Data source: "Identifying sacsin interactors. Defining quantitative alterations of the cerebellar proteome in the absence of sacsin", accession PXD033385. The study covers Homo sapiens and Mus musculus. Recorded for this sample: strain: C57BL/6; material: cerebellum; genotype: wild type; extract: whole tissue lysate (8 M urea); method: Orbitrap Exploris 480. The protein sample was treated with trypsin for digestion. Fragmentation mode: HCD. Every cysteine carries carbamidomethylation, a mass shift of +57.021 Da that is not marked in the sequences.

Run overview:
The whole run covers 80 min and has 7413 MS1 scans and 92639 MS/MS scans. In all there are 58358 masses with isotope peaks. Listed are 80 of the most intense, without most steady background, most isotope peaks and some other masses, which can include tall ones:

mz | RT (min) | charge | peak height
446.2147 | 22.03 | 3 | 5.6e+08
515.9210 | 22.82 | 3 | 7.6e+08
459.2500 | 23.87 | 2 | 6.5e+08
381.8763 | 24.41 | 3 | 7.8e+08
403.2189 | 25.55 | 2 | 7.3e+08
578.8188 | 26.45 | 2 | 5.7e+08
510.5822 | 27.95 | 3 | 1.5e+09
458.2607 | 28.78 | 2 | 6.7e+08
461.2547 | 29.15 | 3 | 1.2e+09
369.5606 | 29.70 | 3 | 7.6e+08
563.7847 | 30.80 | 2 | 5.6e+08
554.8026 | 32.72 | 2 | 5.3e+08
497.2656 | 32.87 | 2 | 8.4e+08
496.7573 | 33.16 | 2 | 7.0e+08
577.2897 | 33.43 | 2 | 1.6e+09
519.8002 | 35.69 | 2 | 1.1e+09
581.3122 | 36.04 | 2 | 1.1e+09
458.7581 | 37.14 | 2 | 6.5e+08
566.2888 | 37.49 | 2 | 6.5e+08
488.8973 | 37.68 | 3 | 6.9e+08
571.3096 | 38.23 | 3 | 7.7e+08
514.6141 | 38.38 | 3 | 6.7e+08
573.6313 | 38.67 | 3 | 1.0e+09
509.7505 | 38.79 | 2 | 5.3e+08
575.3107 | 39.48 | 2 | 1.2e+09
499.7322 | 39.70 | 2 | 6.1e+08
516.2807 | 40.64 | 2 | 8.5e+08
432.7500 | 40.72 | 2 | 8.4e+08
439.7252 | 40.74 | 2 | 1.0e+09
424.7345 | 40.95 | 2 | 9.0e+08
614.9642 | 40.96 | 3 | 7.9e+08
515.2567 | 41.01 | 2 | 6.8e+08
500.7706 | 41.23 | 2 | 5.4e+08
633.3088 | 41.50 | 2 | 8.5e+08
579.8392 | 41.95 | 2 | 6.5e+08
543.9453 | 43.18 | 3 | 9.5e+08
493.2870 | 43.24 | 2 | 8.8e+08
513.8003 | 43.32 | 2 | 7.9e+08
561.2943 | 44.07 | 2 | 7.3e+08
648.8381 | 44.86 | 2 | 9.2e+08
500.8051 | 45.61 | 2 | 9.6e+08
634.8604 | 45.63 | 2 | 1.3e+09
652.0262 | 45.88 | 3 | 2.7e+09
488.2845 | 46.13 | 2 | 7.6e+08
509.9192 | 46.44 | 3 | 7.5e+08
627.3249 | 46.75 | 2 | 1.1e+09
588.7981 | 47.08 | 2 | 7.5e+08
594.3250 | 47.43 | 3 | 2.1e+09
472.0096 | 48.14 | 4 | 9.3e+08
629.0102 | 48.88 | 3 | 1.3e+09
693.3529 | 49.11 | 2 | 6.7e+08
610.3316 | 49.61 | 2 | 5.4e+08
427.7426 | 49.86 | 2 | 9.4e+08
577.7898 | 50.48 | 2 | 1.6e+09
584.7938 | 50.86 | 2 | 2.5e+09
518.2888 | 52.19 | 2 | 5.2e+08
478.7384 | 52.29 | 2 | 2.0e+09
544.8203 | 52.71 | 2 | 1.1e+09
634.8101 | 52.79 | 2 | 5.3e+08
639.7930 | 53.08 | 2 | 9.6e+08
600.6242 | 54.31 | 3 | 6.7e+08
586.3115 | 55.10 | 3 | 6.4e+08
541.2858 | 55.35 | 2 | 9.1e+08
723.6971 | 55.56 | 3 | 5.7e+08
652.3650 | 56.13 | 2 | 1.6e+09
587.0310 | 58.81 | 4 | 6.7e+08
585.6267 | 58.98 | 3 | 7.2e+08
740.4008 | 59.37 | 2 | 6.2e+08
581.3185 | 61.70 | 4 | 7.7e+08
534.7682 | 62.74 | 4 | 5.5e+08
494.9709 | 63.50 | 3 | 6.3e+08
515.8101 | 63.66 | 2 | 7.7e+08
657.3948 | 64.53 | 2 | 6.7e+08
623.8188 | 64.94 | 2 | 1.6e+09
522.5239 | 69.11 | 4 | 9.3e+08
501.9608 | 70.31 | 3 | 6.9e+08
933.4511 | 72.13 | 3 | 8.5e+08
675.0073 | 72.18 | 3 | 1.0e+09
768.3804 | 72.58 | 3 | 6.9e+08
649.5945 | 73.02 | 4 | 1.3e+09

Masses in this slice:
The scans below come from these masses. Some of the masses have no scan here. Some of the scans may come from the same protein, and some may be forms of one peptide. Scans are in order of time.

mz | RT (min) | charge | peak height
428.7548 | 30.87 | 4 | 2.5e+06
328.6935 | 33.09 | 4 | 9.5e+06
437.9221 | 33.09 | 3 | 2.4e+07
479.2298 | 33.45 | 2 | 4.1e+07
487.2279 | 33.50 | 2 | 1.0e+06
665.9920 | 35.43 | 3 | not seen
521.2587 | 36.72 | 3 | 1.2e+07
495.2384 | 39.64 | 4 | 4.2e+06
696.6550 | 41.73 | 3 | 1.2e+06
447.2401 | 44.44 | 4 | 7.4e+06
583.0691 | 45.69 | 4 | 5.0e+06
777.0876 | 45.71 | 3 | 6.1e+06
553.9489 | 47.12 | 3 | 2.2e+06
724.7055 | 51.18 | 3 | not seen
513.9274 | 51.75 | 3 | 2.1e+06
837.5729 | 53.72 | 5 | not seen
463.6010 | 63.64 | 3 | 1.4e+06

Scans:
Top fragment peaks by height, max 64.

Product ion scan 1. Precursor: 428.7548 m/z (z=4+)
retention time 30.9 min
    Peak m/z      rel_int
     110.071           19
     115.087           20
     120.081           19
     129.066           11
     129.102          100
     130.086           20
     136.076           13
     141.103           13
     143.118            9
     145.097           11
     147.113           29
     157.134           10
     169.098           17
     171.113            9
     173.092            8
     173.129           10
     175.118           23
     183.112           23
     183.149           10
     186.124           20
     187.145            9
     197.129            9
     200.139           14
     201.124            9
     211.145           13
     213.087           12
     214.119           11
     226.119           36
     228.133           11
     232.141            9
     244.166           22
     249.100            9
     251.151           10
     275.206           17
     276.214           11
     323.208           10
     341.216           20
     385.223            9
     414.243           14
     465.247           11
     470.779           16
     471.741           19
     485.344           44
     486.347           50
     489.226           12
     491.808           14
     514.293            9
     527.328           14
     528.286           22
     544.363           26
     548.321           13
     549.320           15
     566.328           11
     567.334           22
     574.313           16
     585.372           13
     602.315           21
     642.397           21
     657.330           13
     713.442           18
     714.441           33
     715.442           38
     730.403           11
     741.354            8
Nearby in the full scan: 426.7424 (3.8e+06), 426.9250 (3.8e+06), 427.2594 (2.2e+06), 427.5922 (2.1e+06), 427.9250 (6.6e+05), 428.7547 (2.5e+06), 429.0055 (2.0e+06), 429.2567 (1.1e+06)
Peak assignments: [(147.113, "y1"), (544.363, "y4"), (491.808, "y8++"), (489.226, "b4"), (602.315, "b5"), (730.403, "b6"), (471.741, "b8++"), (528.286, "b9++"), (129.102, "y1-H2O"), (130.086, "y1-NH3"), (200.139, "y3-NH3++"), (527.328, "y4-NH3"), (574.313, "a5")]
Top hit: RMNSIKPDLIQLRK (confidence 99%)

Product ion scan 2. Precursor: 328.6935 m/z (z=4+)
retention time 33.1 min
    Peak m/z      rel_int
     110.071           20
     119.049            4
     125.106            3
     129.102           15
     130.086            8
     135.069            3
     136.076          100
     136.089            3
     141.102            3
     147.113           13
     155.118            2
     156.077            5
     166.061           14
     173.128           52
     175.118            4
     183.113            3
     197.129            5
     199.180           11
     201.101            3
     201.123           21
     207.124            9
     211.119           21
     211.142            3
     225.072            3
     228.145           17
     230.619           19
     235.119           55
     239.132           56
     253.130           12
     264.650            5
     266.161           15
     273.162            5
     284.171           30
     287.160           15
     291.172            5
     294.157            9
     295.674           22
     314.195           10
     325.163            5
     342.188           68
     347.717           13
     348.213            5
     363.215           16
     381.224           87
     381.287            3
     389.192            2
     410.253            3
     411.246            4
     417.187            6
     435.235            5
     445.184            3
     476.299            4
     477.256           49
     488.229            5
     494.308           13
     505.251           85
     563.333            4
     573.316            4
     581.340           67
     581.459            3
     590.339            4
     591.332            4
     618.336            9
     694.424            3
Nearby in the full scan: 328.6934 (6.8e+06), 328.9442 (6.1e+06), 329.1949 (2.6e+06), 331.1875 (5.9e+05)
Peak assignments: [(147.113, "y1"), (284.171, "y2"), (381.224, "y3"), (494.308, "y4"), (581.340, "y5"), (291.172, "y5++"), (694.424, "y6"), (347.717, "y6++"), (228.145, "b2"), (342.188, "b3"), (505.251, "b4"), (253.130, "b4++"), (618.336, "b5"), (129.102, "y1-H2O"), (130.086, "y1-NH3"), (266.161, "y2-H2O"), (363.215, "y3-H2O"), (476.299, "y4-H2O"), (563.333, "y5-H2O"), (211.119, "b2-NH3"), (325.163, "b3-NH3"), (488.229, "b4-NH3"), (314.195, "a3"), (477.256, "a4"), (590.339, "a5"), (173.128, "int(LS-CO)"), (183.113, "int(LS-H2O)"), (201.123, "int(LS)"), (207.124, "int(PH-CO)"), (211.142, "int(LP)"), (235.119, "int(PH)"), (435.235, "int(SLPH)"), (110.071, "immonium H"), (136.076, "immonium Y")]
Top hit: ARNYLLSLPHK (confidence 99%)

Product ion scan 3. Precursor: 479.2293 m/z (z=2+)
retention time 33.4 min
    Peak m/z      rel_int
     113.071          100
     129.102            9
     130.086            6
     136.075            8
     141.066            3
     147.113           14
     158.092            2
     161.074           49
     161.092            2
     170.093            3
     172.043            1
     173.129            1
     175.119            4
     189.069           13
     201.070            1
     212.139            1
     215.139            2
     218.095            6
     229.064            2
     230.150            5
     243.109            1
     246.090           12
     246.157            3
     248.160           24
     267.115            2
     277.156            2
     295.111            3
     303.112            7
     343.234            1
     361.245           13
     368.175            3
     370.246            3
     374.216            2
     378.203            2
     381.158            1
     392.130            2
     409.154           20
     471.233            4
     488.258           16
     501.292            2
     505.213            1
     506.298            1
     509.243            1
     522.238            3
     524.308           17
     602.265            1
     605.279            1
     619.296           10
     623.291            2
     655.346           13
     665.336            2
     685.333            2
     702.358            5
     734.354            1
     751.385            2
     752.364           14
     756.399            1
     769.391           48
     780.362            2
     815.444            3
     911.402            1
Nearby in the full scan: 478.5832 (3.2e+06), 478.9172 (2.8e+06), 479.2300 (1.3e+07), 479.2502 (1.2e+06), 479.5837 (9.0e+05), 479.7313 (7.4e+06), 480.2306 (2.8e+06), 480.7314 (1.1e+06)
Peak assignments: [(147.113, "y1"), (248.160, "y2"), (361.245, "y3"), (524.308, "y4"), (655.346, "y5"), (769.391, "y6"), (189.069, "b2"), (303.112, "b3"), (129.102, "y1-H2O"), (130.086, "y1-NH3"), (230.150, "y2-H2O"), (343.234, "y3-H2O"), (506.298, "y4-H2O"), (751.385, "y6-H2O"), (752.364, "y6-NH3"), (161.074, "a2"), (215.139, "int(LT)"), (218.095, "int(MN-CO)"), (246.090, "int(MN)"), (267.115, "int(MY-CO)"), (277.156, "int(YL)"), (295.111, "int(MY)"), (378.203, "int(YLT)"), (409.154, "int(NMY)"), (509.243, "int(MYLT)"), (522.238, "int(NMYL)"), (136.075, "immonium Y")]
Top hit: GMNMYLTK (confidence 99%)
Probable second peptide in the scan: KIQMSNLMNQAR, 3+, precursor 478.58. Ions: y1 175.119, y2 246.157, b3 370.246, y3 374.216, y4 488.258, y5 619.296, b6 702.358, b7 815.444

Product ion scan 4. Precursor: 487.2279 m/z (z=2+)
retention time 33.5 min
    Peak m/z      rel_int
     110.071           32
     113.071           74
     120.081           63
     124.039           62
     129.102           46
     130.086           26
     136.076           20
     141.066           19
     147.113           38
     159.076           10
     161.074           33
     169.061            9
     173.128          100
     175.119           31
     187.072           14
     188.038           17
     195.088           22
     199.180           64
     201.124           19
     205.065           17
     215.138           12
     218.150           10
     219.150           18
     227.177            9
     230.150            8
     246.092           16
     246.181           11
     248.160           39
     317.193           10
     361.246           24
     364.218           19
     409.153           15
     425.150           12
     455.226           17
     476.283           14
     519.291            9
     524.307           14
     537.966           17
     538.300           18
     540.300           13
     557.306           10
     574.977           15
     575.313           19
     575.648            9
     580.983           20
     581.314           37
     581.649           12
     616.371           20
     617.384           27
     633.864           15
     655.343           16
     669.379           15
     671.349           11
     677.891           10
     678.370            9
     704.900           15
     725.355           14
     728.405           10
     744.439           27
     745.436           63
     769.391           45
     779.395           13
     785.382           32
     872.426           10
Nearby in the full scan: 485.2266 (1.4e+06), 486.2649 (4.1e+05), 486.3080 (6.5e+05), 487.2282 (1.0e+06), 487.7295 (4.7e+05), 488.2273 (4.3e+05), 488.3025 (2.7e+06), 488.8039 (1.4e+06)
Against scan 3, the neutral mass is about 16.00 Da heavier. The peaks in common include scan 3's y1, y2, y3, y4, y5 and y6. Shifted by that mass: that scan's b2 to 205.065.
Peak assignments: [(147.113, "y1"), (248.160, "y2"), (361.246, "y3"), (524.307, "y4"), (655.343, "y5"), (769.391, "y6"), (205.065, "b2"), (129.102, "y1-H2O"), (130.086, "y1-NH3"), (230.150, "y2-H2O"), (141.066, "b2-CH4SO"), (455.226, "precursor-CH4SO++"), (136.076, "immonium Y")]
Top hit: GM[+15.9949]NMYLTK (confidence 99%)

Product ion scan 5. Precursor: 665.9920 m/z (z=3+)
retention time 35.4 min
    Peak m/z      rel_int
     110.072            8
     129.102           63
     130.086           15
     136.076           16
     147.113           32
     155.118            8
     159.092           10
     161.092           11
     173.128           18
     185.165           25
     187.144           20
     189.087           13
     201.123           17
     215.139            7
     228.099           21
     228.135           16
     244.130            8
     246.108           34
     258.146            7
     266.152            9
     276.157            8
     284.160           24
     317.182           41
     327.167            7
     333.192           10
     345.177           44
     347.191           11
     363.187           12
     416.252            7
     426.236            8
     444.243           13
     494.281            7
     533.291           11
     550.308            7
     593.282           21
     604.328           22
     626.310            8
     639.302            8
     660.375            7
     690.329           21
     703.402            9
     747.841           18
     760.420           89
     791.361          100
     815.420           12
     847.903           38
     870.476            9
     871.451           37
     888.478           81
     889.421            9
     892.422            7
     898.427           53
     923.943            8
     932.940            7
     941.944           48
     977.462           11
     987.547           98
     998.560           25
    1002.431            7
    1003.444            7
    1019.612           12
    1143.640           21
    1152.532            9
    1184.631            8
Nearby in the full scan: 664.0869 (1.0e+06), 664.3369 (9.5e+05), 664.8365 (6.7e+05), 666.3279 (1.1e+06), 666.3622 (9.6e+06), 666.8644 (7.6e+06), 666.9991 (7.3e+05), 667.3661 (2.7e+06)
Peak assignments: [(147.113, "y1"), (276.157, "y2"), (363.187, "y3"), (639.302, "y5"), (1152.532, "y9"), (626.310, "y10++"), (690.329, "y11++"), (747.841, "y12++"), (791.361, "y13++"), (847.903, "y14++"), (898.427, "y15++"), (941.944, "y16++"), (201.123, "b2"), (129.102, "y1-H2O"), (130.086, "y1-NH3"), (258.146, "y2-H2O"), (345.177, "y3-H2O"), (892.422, "y7-H2O"), (889.421, "y15-H2O++"), (932.940, "y16-H2O++"), (284.160, "b3-H2O"), (173.128, "a2")]
Top hit: LSTLSDQVNQRDFESEK (confidence 99%)
Probable second peptide in the scan: TSGVVQGVASVAEK, 2+, precursor 666.36. Ions: b2 189.087, b3 246.108, y3 347.191, b5 444.243, y5 533.291, y6 604.328, y7 703.402, y8 760.420, y9 888.478, y10 987.547, y12 1143.640

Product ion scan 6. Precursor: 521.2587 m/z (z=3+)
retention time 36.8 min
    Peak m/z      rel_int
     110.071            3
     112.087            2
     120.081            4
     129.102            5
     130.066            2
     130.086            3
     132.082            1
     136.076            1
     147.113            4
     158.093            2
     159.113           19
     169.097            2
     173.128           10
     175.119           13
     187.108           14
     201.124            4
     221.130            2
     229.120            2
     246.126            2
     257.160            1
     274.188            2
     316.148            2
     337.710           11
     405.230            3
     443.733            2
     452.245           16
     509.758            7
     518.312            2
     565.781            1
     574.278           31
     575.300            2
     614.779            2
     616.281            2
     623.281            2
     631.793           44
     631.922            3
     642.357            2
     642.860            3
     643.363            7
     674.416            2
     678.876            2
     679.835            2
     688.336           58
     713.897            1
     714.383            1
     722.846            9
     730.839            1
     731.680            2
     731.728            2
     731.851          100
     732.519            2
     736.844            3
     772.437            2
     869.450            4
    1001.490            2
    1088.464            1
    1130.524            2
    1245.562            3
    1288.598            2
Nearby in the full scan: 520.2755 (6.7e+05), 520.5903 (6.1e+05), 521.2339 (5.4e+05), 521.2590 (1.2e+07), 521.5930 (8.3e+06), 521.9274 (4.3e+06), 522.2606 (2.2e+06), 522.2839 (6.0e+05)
Peak assignments: [(175.119, "y1"), (274.188, "y2"), (405.230, "y3"), (518.312, "y4"), (674.416, "y5"), (337.710, "y5++"), (452.245, "y7++"), (509.758, "y8++"), (574.278, "y9++"), (631.793, "y10++"), (688.336, "y11++"), (731.851, "y12++"), (187.108, "b2"), (158.093, "y1-NH3"), (257.160, "y2-NH3"), (443.733, "y7-NH3++"), (1001.490, "y8-NH3"), (1130.524, "y9-NH3"), (1245.562, "y10-NH3"), (623.281, "y10-NH3++"), (722.846, "y12-H2O++"), (169.097, "b2-H2O"), (159.113, "a2"), (173.128, "int(SL-CO)"), (201.124, "int(SL)"), (229.120, "int(LD)"), (316.148, "int(SLD)"), (112.087, "immonium R-NH3")]
Top hit: VSLDEDNDRLMVR (confidence 99%)

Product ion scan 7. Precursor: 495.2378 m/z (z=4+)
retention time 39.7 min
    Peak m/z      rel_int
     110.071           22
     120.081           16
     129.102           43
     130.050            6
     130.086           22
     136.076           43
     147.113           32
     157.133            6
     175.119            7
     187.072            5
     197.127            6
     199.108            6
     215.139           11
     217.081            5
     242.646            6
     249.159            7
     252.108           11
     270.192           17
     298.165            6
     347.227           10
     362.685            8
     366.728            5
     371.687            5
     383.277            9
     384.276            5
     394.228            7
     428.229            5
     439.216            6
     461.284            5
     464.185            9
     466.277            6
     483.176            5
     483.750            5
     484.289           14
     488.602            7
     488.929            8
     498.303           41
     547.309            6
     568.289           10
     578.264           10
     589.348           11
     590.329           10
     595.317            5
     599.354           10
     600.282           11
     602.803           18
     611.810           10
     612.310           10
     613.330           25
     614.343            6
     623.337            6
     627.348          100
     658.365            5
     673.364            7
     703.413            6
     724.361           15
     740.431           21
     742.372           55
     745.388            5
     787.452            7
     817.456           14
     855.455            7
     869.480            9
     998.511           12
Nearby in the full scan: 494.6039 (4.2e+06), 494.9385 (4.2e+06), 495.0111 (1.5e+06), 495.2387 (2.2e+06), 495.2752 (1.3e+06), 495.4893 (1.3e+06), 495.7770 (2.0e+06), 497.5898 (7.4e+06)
Peak assignments: [(147.113, "y1"), (461.284, "y4"), (590.329, "y5"), (703.413, "y6"), (817.456, "y7"), (547.309, "y9++"), (252.108, "b2"), (464.185, "b4"), (129.102, "y1-H2O"), (130.086, "y1-NH3"), (110.071, "immonium H"), (136.076, "immonium Y")]
Top hit: NHPDYEEYINLEGTRK (confidence 99%)
Probable second peptide in the scan: RILDEIEEHSIK, 3+, precursor 494.60. Ions: b2 270.192, y3 347.227, b3 383.277, y4 484.289, b4 498.303, y5 613.330, b5 627.348, b6 740.431, y6 742.372, y7 855.455, b7 869.480

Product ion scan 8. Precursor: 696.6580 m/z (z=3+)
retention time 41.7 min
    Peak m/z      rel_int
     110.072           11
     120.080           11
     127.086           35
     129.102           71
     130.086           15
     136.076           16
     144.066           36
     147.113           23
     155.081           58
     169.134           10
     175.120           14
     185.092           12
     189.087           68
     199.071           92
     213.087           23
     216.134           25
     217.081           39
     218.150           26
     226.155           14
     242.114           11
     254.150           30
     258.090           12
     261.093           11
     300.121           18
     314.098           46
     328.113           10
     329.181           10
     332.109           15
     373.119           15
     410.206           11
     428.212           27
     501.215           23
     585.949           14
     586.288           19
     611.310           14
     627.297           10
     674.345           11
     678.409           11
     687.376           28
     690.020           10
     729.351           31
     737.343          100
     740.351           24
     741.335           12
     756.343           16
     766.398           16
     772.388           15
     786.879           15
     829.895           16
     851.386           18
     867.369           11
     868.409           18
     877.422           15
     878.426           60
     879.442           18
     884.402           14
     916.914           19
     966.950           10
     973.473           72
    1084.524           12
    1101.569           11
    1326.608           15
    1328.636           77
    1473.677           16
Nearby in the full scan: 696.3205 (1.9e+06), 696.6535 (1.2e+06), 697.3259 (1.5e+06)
Peak assignments: [(175.120, "y1"), (729.351, "y6"), (973.473, "y8"), (1101.569, "y9"), (1473.677, "y12"), (737.343, "y12++"), (786.879, "y13++"), (916.914, "y15++"), (155.081, "b2"), (254.150, "b3"), (127.086, "a2"), (226.155, "a3"), (373.119, "int(PCD)"), (501.215, "int(PCDK)"), (120.080, "immonium F")]
Top hit: GPVMEVPCDKPFPEEQAR via the M+2 peak (confidence 90%)

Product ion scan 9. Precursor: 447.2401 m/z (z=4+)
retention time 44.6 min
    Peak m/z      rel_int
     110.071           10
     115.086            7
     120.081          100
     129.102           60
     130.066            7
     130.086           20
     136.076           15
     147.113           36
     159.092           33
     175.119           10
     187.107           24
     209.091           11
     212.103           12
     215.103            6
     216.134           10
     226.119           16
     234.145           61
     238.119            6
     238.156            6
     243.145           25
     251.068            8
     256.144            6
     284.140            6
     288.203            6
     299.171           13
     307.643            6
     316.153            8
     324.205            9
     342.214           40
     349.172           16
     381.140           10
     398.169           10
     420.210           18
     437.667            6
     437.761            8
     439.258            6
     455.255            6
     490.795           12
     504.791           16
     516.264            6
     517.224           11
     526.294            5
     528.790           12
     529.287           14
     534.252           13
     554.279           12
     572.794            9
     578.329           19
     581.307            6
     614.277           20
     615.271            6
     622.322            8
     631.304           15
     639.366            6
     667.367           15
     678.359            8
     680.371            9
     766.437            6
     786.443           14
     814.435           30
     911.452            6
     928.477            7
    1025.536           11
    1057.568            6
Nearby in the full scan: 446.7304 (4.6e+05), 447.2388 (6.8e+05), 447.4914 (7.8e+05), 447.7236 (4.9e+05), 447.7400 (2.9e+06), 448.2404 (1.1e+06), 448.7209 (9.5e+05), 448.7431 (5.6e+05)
Peak assignments: [(147.113, "y1"), (234.145, "y2"), (349.172, "y3"), (420.210, "y4"), (534.252, "y5"), (631.304, "y6"), (316.153, "y6++"), (581.307, "y10++"), (243.145, "b2"), (342.214, "b3"), (299.171, "b7+++"), (504.791, "b8++"), (578.329, "b9++"), (129.102, "y1-H2O"), (130.086, "y1-NH3"), (216.134, "y2-H2O"), (517.224, "y5-NH3"), (614.277, "y6-NH3"), (307.643, "y6-NH3++"), (572.794, "y10-NH3++"), (226.119, "b2-NH3"), (324.205, "b3-H2O"), (212.103, "int(PN)"), (256.144, "int(PW-CO)"), (284.140, "int(PW)"), (398.169, "int(PNAD)"), (667.367, "int(PWNRL)"), (814.435, "int(PWNRLF)"), (120.081, "immonium F"), (159.092, "immonium W")]
Top hit: NKVPWNRLFPNADSK (confidence 99%)

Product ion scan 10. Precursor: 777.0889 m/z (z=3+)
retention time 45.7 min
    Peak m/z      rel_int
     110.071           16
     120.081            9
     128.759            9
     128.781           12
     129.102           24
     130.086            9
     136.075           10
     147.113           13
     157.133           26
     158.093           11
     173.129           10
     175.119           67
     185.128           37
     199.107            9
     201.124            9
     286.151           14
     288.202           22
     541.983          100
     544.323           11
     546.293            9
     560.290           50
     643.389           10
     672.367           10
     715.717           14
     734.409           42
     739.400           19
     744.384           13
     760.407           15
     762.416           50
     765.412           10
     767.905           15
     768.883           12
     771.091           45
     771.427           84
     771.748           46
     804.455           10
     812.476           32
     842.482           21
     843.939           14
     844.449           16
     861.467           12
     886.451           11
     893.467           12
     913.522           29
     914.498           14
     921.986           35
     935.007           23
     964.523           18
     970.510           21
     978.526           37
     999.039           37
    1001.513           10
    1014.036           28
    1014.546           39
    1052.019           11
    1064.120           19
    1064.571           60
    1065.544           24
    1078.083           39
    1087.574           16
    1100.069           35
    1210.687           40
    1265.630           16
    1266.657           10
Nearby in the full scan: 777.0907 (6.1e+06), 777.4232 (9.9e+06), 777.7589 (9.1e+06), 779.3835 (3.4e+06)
Peak assignments: [(175.119, "y1"), (544.323, "y5"), (643.389, "y6"), (842.482, "y9"), (913.522, "y10"), (1210.687, "y13"), (734.409, "y15++"), (812.476, "y16++"), (715.717, "y21+++"), (185.128, "b2"), (560.290, "b10++"), (744.384, "b14++"), (843.939, "b17++"), (893.467, "b18++"), (921.986, "b19++"), (978.526, "b20++"), (1014.036, "b21++"), (1078.083, "b22++"), (158.093, "y1-NH3"), (286.151, "y2-NH3"), (861.467, "y17-NH3++"), (935.007, "y18-NH3++"), (970.510, "y19-NH3++"), (999.039, "y20-NH3++"), (1064.571, "y21-NH3++"), (1100.069, "y22-NH3++"), (157.133, "a2"), (771.091, "precursor-H2O+++"), (771.427, "precursor-NH3+++"), (173.129, "int(TV-CO)"), (199.107, "int(PT)"), (201.124, "int(TV)"), (120.081, "immonium F"), (1014.546, "b21++ iso1")]
Top hit: IAMGAFDRTRPTVAAGAVGLAQR (confidence 99%)

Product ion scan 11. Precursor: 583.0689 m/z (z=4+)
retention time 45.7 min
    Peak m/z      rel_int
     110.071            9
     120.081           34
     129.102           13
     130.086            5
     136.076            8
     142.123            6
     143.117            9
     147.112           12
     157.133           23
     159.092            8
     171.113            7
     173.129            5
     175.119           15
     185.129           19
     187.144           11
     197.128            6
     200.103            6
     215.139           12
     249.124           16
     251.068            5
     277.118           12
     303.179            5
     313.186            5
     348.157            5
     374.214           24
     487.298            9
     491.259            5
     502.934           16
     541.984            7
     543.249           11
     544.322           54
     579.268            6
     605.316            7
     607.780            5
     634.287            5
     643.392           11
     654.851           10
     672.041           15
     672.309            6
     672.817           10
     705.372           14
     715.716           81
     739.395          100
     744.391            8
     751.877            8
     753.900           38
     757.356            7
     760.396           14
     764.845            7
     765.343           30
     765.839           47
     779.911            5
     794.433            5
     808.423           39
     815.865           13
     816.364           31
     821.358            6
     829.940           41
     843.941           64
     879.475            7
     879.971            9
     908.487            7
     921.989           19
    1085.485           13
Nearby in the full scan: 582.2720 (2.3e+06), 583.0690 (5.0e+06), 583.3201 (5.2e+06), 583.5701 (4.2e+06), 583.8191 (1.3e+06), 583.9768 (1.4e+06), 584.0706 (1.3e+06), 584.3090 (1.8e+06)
Same neutral mass as scan 10, at another charge and at about the same time. Recurring here: scan 10's b2, b14++, b17++, b19++, y1, y5, y6 and y21+++.
Peak assignments: [(175.119, "y1"), (303.179, "y2"), (374.214, "y3"), (487.298, "y4"), (544.322, "y5"), (643.392, "y6"), (541.984, "y16+++"), (672.041, "y20+++"), (715.716, "y21+++"), (739.395, "y22+++"), (185.129, "b2"), (744.391, "b14++"), (779.911, "b15++"), (808.423, "b16++"), (843.941, "b17++"), (921.989, "b19++"), (157.133, "a2"), (143.117, "int(VA-CO)"), (171.113, "int(VA)"), (200.103, "int(AQ)"), (313.186, "int(LAQ)"), (120.081, "immonium F")]
Top hit: IAMGAFDRTRPTVAAGAVGLAQR (confidence 99%)

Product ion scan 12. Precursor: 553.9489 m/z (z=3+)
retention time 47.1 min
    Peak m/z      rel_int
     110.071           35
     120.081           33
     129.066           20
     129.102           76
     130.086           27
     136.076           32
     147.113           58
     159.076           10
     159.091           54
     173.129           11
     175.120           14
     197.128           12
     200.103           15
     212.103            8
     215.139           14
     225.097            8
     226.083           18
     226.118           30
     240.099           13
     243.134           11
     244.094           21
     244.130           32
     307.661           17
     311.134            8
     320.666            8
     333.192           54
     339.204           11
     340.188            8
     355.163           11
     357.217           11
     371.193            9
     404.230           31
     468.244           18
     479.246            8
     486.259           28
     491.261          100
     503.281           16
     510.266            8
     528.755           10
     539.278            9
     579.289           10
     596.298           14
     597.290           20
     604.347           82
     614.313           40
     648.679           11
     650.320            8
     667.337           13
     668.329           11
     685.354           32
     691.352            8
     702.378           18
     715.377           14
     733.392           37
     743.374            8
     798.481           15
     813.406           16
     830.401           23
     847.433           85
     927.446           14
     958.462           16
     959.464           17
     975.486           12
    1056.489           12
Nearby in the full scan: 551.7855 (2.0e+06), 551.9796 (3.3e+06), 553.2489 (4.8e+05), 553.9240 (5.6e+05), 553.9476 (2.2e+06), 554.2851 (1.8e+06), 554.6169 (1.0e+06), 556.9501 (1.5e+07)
Peak assignments: [(147.113, "y1"), (333.192, "y2"), (404.230, "y3"), (491.261, "y4"), (604.347, "y5"), (733.392, "y6"), (847.433, "y7"), (975.486, "y8"), (244.130, "b2"), (357.217, "b3"), (486.259, "b4"), (614.313, "b5"), (307.661, "b5++"), (685.354, "b6"), (813.406, "b7"), (927.446, "b8"), (1056.489, "b9"), (528.755, "b9++"), (129.102, "y1-H2O"), (130.086, "y1-NH3"), (715.377, "y6-H2O"), (830.401, "y7-NH3"), (958.462, "y8-NH3"), (479.246, "y8-H2O++"), (579.289, "y10-NH3++"), (226.118, "b2-H2O"), (339.204, "b3-H2O"), (340.188, "b3-NH3"), (468.244, "b4-H2O"), (596.298, "b5-H2O"), (597.290, "b5-NH3"), (667.337, "b6-H2O"), (668.329, "b6-NH3"), (159.076, "int(SA)"), (200.103, "int(QA)"), (215.139, "int(LE-CO)"), (226.083, "int(NE-H2O)"), (243.134, "int(LE)"), (244.094, "int(NE)"), (371.193, "int(LEQ)"), (159.091, "immonium W"), (959.464, "y8-NH3 iso1")]
Top hit: DKLEQAQNELSAWK (confidence 99%)

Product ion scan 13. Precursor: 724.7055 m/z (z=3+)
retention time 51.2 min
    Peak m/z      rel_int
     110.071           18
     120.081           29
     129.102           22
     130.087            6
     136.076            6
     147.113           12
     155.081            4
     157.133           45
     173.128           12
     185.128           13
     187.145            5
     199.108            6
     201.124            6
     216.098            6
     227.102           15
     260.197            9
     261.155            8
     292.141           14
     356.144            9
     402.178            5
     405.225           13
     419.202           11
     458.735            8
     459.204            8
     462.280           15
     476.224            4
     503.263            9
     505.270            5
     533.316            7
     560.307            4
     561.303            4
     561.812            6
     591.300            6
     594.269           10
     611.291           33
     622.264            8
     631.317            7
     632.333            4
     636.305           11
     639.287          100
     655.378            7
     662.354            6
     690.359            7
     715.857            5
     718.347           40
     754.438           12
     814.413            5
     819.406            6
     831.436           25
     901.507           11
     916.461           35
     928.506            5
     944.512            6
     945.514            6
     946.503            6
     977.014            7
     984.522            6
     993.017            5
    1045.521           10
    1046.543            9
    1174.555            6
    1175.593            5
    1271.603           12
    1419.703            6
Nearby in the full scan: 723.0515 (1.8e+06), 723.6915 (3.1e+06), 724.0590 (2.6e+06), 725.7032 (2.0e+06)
Peak assignments: [(147.113, "y1"), (260.197, "y2"), (591.300, "y5"), (690.359, "y6"), (819.406, "y7"), (916.461, "y8"), (458.735, "y8++"), (1174.555, "y10"), (1271.603, "y11"), (636.305, "y11++"), (655.378, "b6"), (754.438, "b7"), (901.507, "b8"), (129.102, "y1-H2O"), (130.087, "y1-NH3"), (356.144, "int(PEE)"), (120.081, "immonium F")]
Top hit: IKNEAVVFPEEPEVSEDLK (confidence 99%)

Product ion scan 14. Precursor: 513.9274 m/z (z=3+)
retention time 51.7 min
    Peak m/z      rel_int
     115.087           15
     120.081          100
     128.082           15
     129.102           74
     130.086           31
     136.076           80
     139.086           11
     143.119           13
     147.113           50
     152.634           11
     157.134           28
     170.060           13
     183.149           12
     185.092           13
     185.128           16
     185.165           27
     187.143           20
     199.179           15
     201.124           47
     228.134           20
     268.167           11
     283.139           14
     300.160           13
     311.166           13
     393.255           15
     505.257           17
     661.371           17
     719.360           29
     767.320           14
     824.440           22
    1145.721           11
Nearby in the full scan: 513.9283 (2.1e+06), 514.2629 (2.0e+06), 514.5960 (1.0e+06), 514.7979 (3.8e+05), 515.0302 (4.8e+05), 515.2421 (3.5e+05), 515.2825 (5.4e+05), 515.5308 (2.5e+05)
Peak assignments: no ion series assigned
Top hit: unassigned

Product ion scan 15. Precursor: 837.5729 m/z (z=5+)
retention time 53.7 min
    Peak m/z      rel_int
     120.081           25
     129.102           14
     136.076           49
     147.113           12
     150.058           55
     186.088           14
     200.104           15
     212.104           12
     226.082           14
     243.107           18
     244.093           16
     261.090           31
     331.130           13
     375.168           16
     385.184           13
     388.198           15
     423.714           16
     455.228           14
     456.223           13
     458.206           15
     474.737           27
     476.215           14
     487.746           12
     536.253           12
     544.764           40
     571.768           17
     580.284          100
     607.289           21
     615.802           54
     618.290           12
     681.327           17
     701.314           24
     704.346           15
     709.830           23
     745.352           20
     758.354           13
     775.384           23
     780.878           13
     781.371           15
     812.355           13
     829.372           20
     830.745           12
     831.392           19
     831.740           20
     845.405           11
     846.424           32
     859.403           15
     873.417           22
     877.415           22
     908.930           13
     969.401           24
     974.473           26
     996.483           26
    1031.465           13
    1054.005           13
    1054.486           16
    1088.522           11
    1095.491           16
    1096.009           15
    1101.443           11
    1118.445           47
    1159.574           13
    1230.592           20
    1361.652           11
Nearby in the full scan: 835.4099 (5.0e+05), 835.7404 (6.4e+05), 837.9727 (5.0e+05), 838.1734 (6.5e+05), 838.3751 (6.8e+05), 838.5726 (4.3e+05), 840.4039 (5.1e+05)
Peak assignments: [(150.058, "y1"), (1118.445, "y9"), (212.104, "b2"), (704.346, "b6"), (775.384, "b7"), (388.198, "b7++"), (846.424, "b8"), (423.714, "b8++"), (974.473, "b9"), (487.746, "b9++"), (1088.522, "b10"), (544.764, "b10++"), (1159.574, "b11"), (580.284, "b11++"), (1230.592, "b12"), (615.802, "b12++"), (1361.652, "b13"), (681.327, "b13++"), (709.830, "b14++"), (745.352, "b15++"), (780.878, "b16++"), (873.417, "b18++"), (908.930, "b19++"), (1031.465, "b21++"), (1095.491, "b22++"), (261.090, "y2-H2O"), (758.354, "b7-NH3"), (536.253, "b10-NH3++"), (571.768, "b11-NH3++"), (607.289, "b12-NH3++"), (701.314, "b14-NH3++"), (186.088, "int(NA)"), (200.104, "int(QA)"), (226.082, "int(NE-H2O)"), (243.107, "int(QN)"), (244.093, "int(NE)"), (375.168, "int(PNY)"), (385.184, "int(AAQN)"), (455.228, "int(QPQT)"), (476.215, "int(TPNY)"), (618.290, "int(PQTQY)"), (136.076, "immonium Y")]
Top hit: NPHVQQAAQNAAMGAAQGAMNQPQTQYSATPNYTYSNEM (confidence 90%)

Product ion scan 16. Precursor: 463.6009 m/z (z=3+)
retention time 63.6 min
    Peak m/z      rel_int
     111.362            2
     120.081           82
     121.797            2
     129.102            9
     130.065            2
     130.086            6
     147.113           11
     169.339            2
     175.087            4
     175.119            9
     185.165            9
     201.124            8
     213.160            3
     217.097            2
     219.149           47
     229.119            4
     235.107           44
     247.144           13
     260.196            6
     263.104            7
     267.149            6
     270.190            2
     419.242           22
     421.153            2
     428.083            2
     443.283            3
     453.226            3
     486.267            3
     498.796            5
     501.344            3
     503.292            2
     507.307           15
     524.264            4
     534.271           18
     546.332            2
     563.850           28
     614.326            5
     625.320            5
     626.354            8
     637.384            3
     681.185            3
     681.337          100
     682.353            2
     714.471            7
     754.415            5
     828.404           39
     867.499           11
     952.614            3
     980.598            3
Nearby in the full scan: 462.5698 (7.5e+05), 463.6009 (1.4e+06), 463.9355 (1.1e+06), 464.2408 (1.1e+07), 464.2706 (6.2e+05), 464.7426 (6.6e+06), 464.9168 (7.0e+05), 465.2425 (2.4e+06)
Peak assignments: [(147.113, "y1"), (260.196, "y2"), (501.344, "y4"), (443.283, "y7++"), (507.307, "y8++"), (563.850, "y9++"), (637.384, "y10++"), (263.104, "b2"), (129.102, "y1-H2O"), (130.086, "y1-NH3"), (498.796, "y8-NH3++"), (235.107, "a2"), (120.081, "immonium F")]
Top hit: DFLQRLDLQIK (confidence 99%)
Probable second peptide in the scan: RISEQFTAMFR, 3+, precursor 462.57. Ions: y1 175.119, b2 270.190, y3 453.226, b4 486.267, y4 524.264, b5 614.326

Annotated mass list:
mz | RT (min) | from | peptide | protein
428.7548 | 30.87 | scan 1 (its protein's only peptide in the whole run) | RMNSIKPDLIQLRK | Pik3r1 (rests on one peptide)
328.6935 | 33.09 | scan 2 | ARNYLLSLPHK | Mapk1
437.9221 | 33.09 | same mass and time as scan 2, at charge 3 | ARNYLLSLPHK | Mapk1
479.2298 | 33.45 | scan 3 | GMNMYLTK | Npepps (or a close relative)
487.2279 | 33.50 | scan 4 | GM[+15.9949]NMYLTK | Npepps (or a close relative)
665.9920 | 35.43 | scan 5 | LSTLSDQVNQRDFESEK | Myo18a
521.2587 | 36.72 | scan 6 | VSLDEDNDRLMVR | Sez6l2
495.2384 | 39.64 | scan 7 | NHPDYEEYINLEGTRK | Arhgap5
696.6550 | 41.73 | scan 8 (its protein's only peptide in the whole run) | GPVMEVPCDKPFPEEQAR via the M+2 peak | Camkk1 (rests on one peptide)
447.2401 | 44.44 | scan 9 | NKVPWNRLFPNADSK | Mapk1
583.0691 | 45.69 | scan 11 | IAMGAFDRTRPTVAAGAVGLAQR | Acadm
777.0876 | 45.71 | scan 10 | IAMGAFDRTRPTVAAGAVGLAQR | Acadm
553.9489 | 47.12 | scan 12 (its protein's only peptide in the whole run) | DKLEQAQNELSAWK | Wtap (rests on one peptide)
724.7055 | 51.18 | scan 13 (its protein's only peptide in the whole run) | IKNEAVVFPEEPEVSEDLK | Camkk1 (rests on one peptide)
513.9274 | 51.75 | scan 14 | not assigned | -
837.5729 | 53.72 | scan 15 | NPHVQQAAQNAAMGAAQGAMNQPQTQYSATPNYTYSNEM | Scamp5
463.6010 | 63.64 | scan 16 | DFLQRLDLQIK | Lysmd2

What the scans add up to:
- Scans 2 and 9: 2 peptides of Mitogen-activated protein kinase 1 (Mapk1, P63085). These scans cover residues 258-283 of its 358 residues.
- Scans 8 and 13: 2 peptides of Calcium/calmodulin-dependent protein kinase kinase 1 (Camkk1, Q8VBY2). These scans cover residues 236-253 and 365-383 of its 505 residues.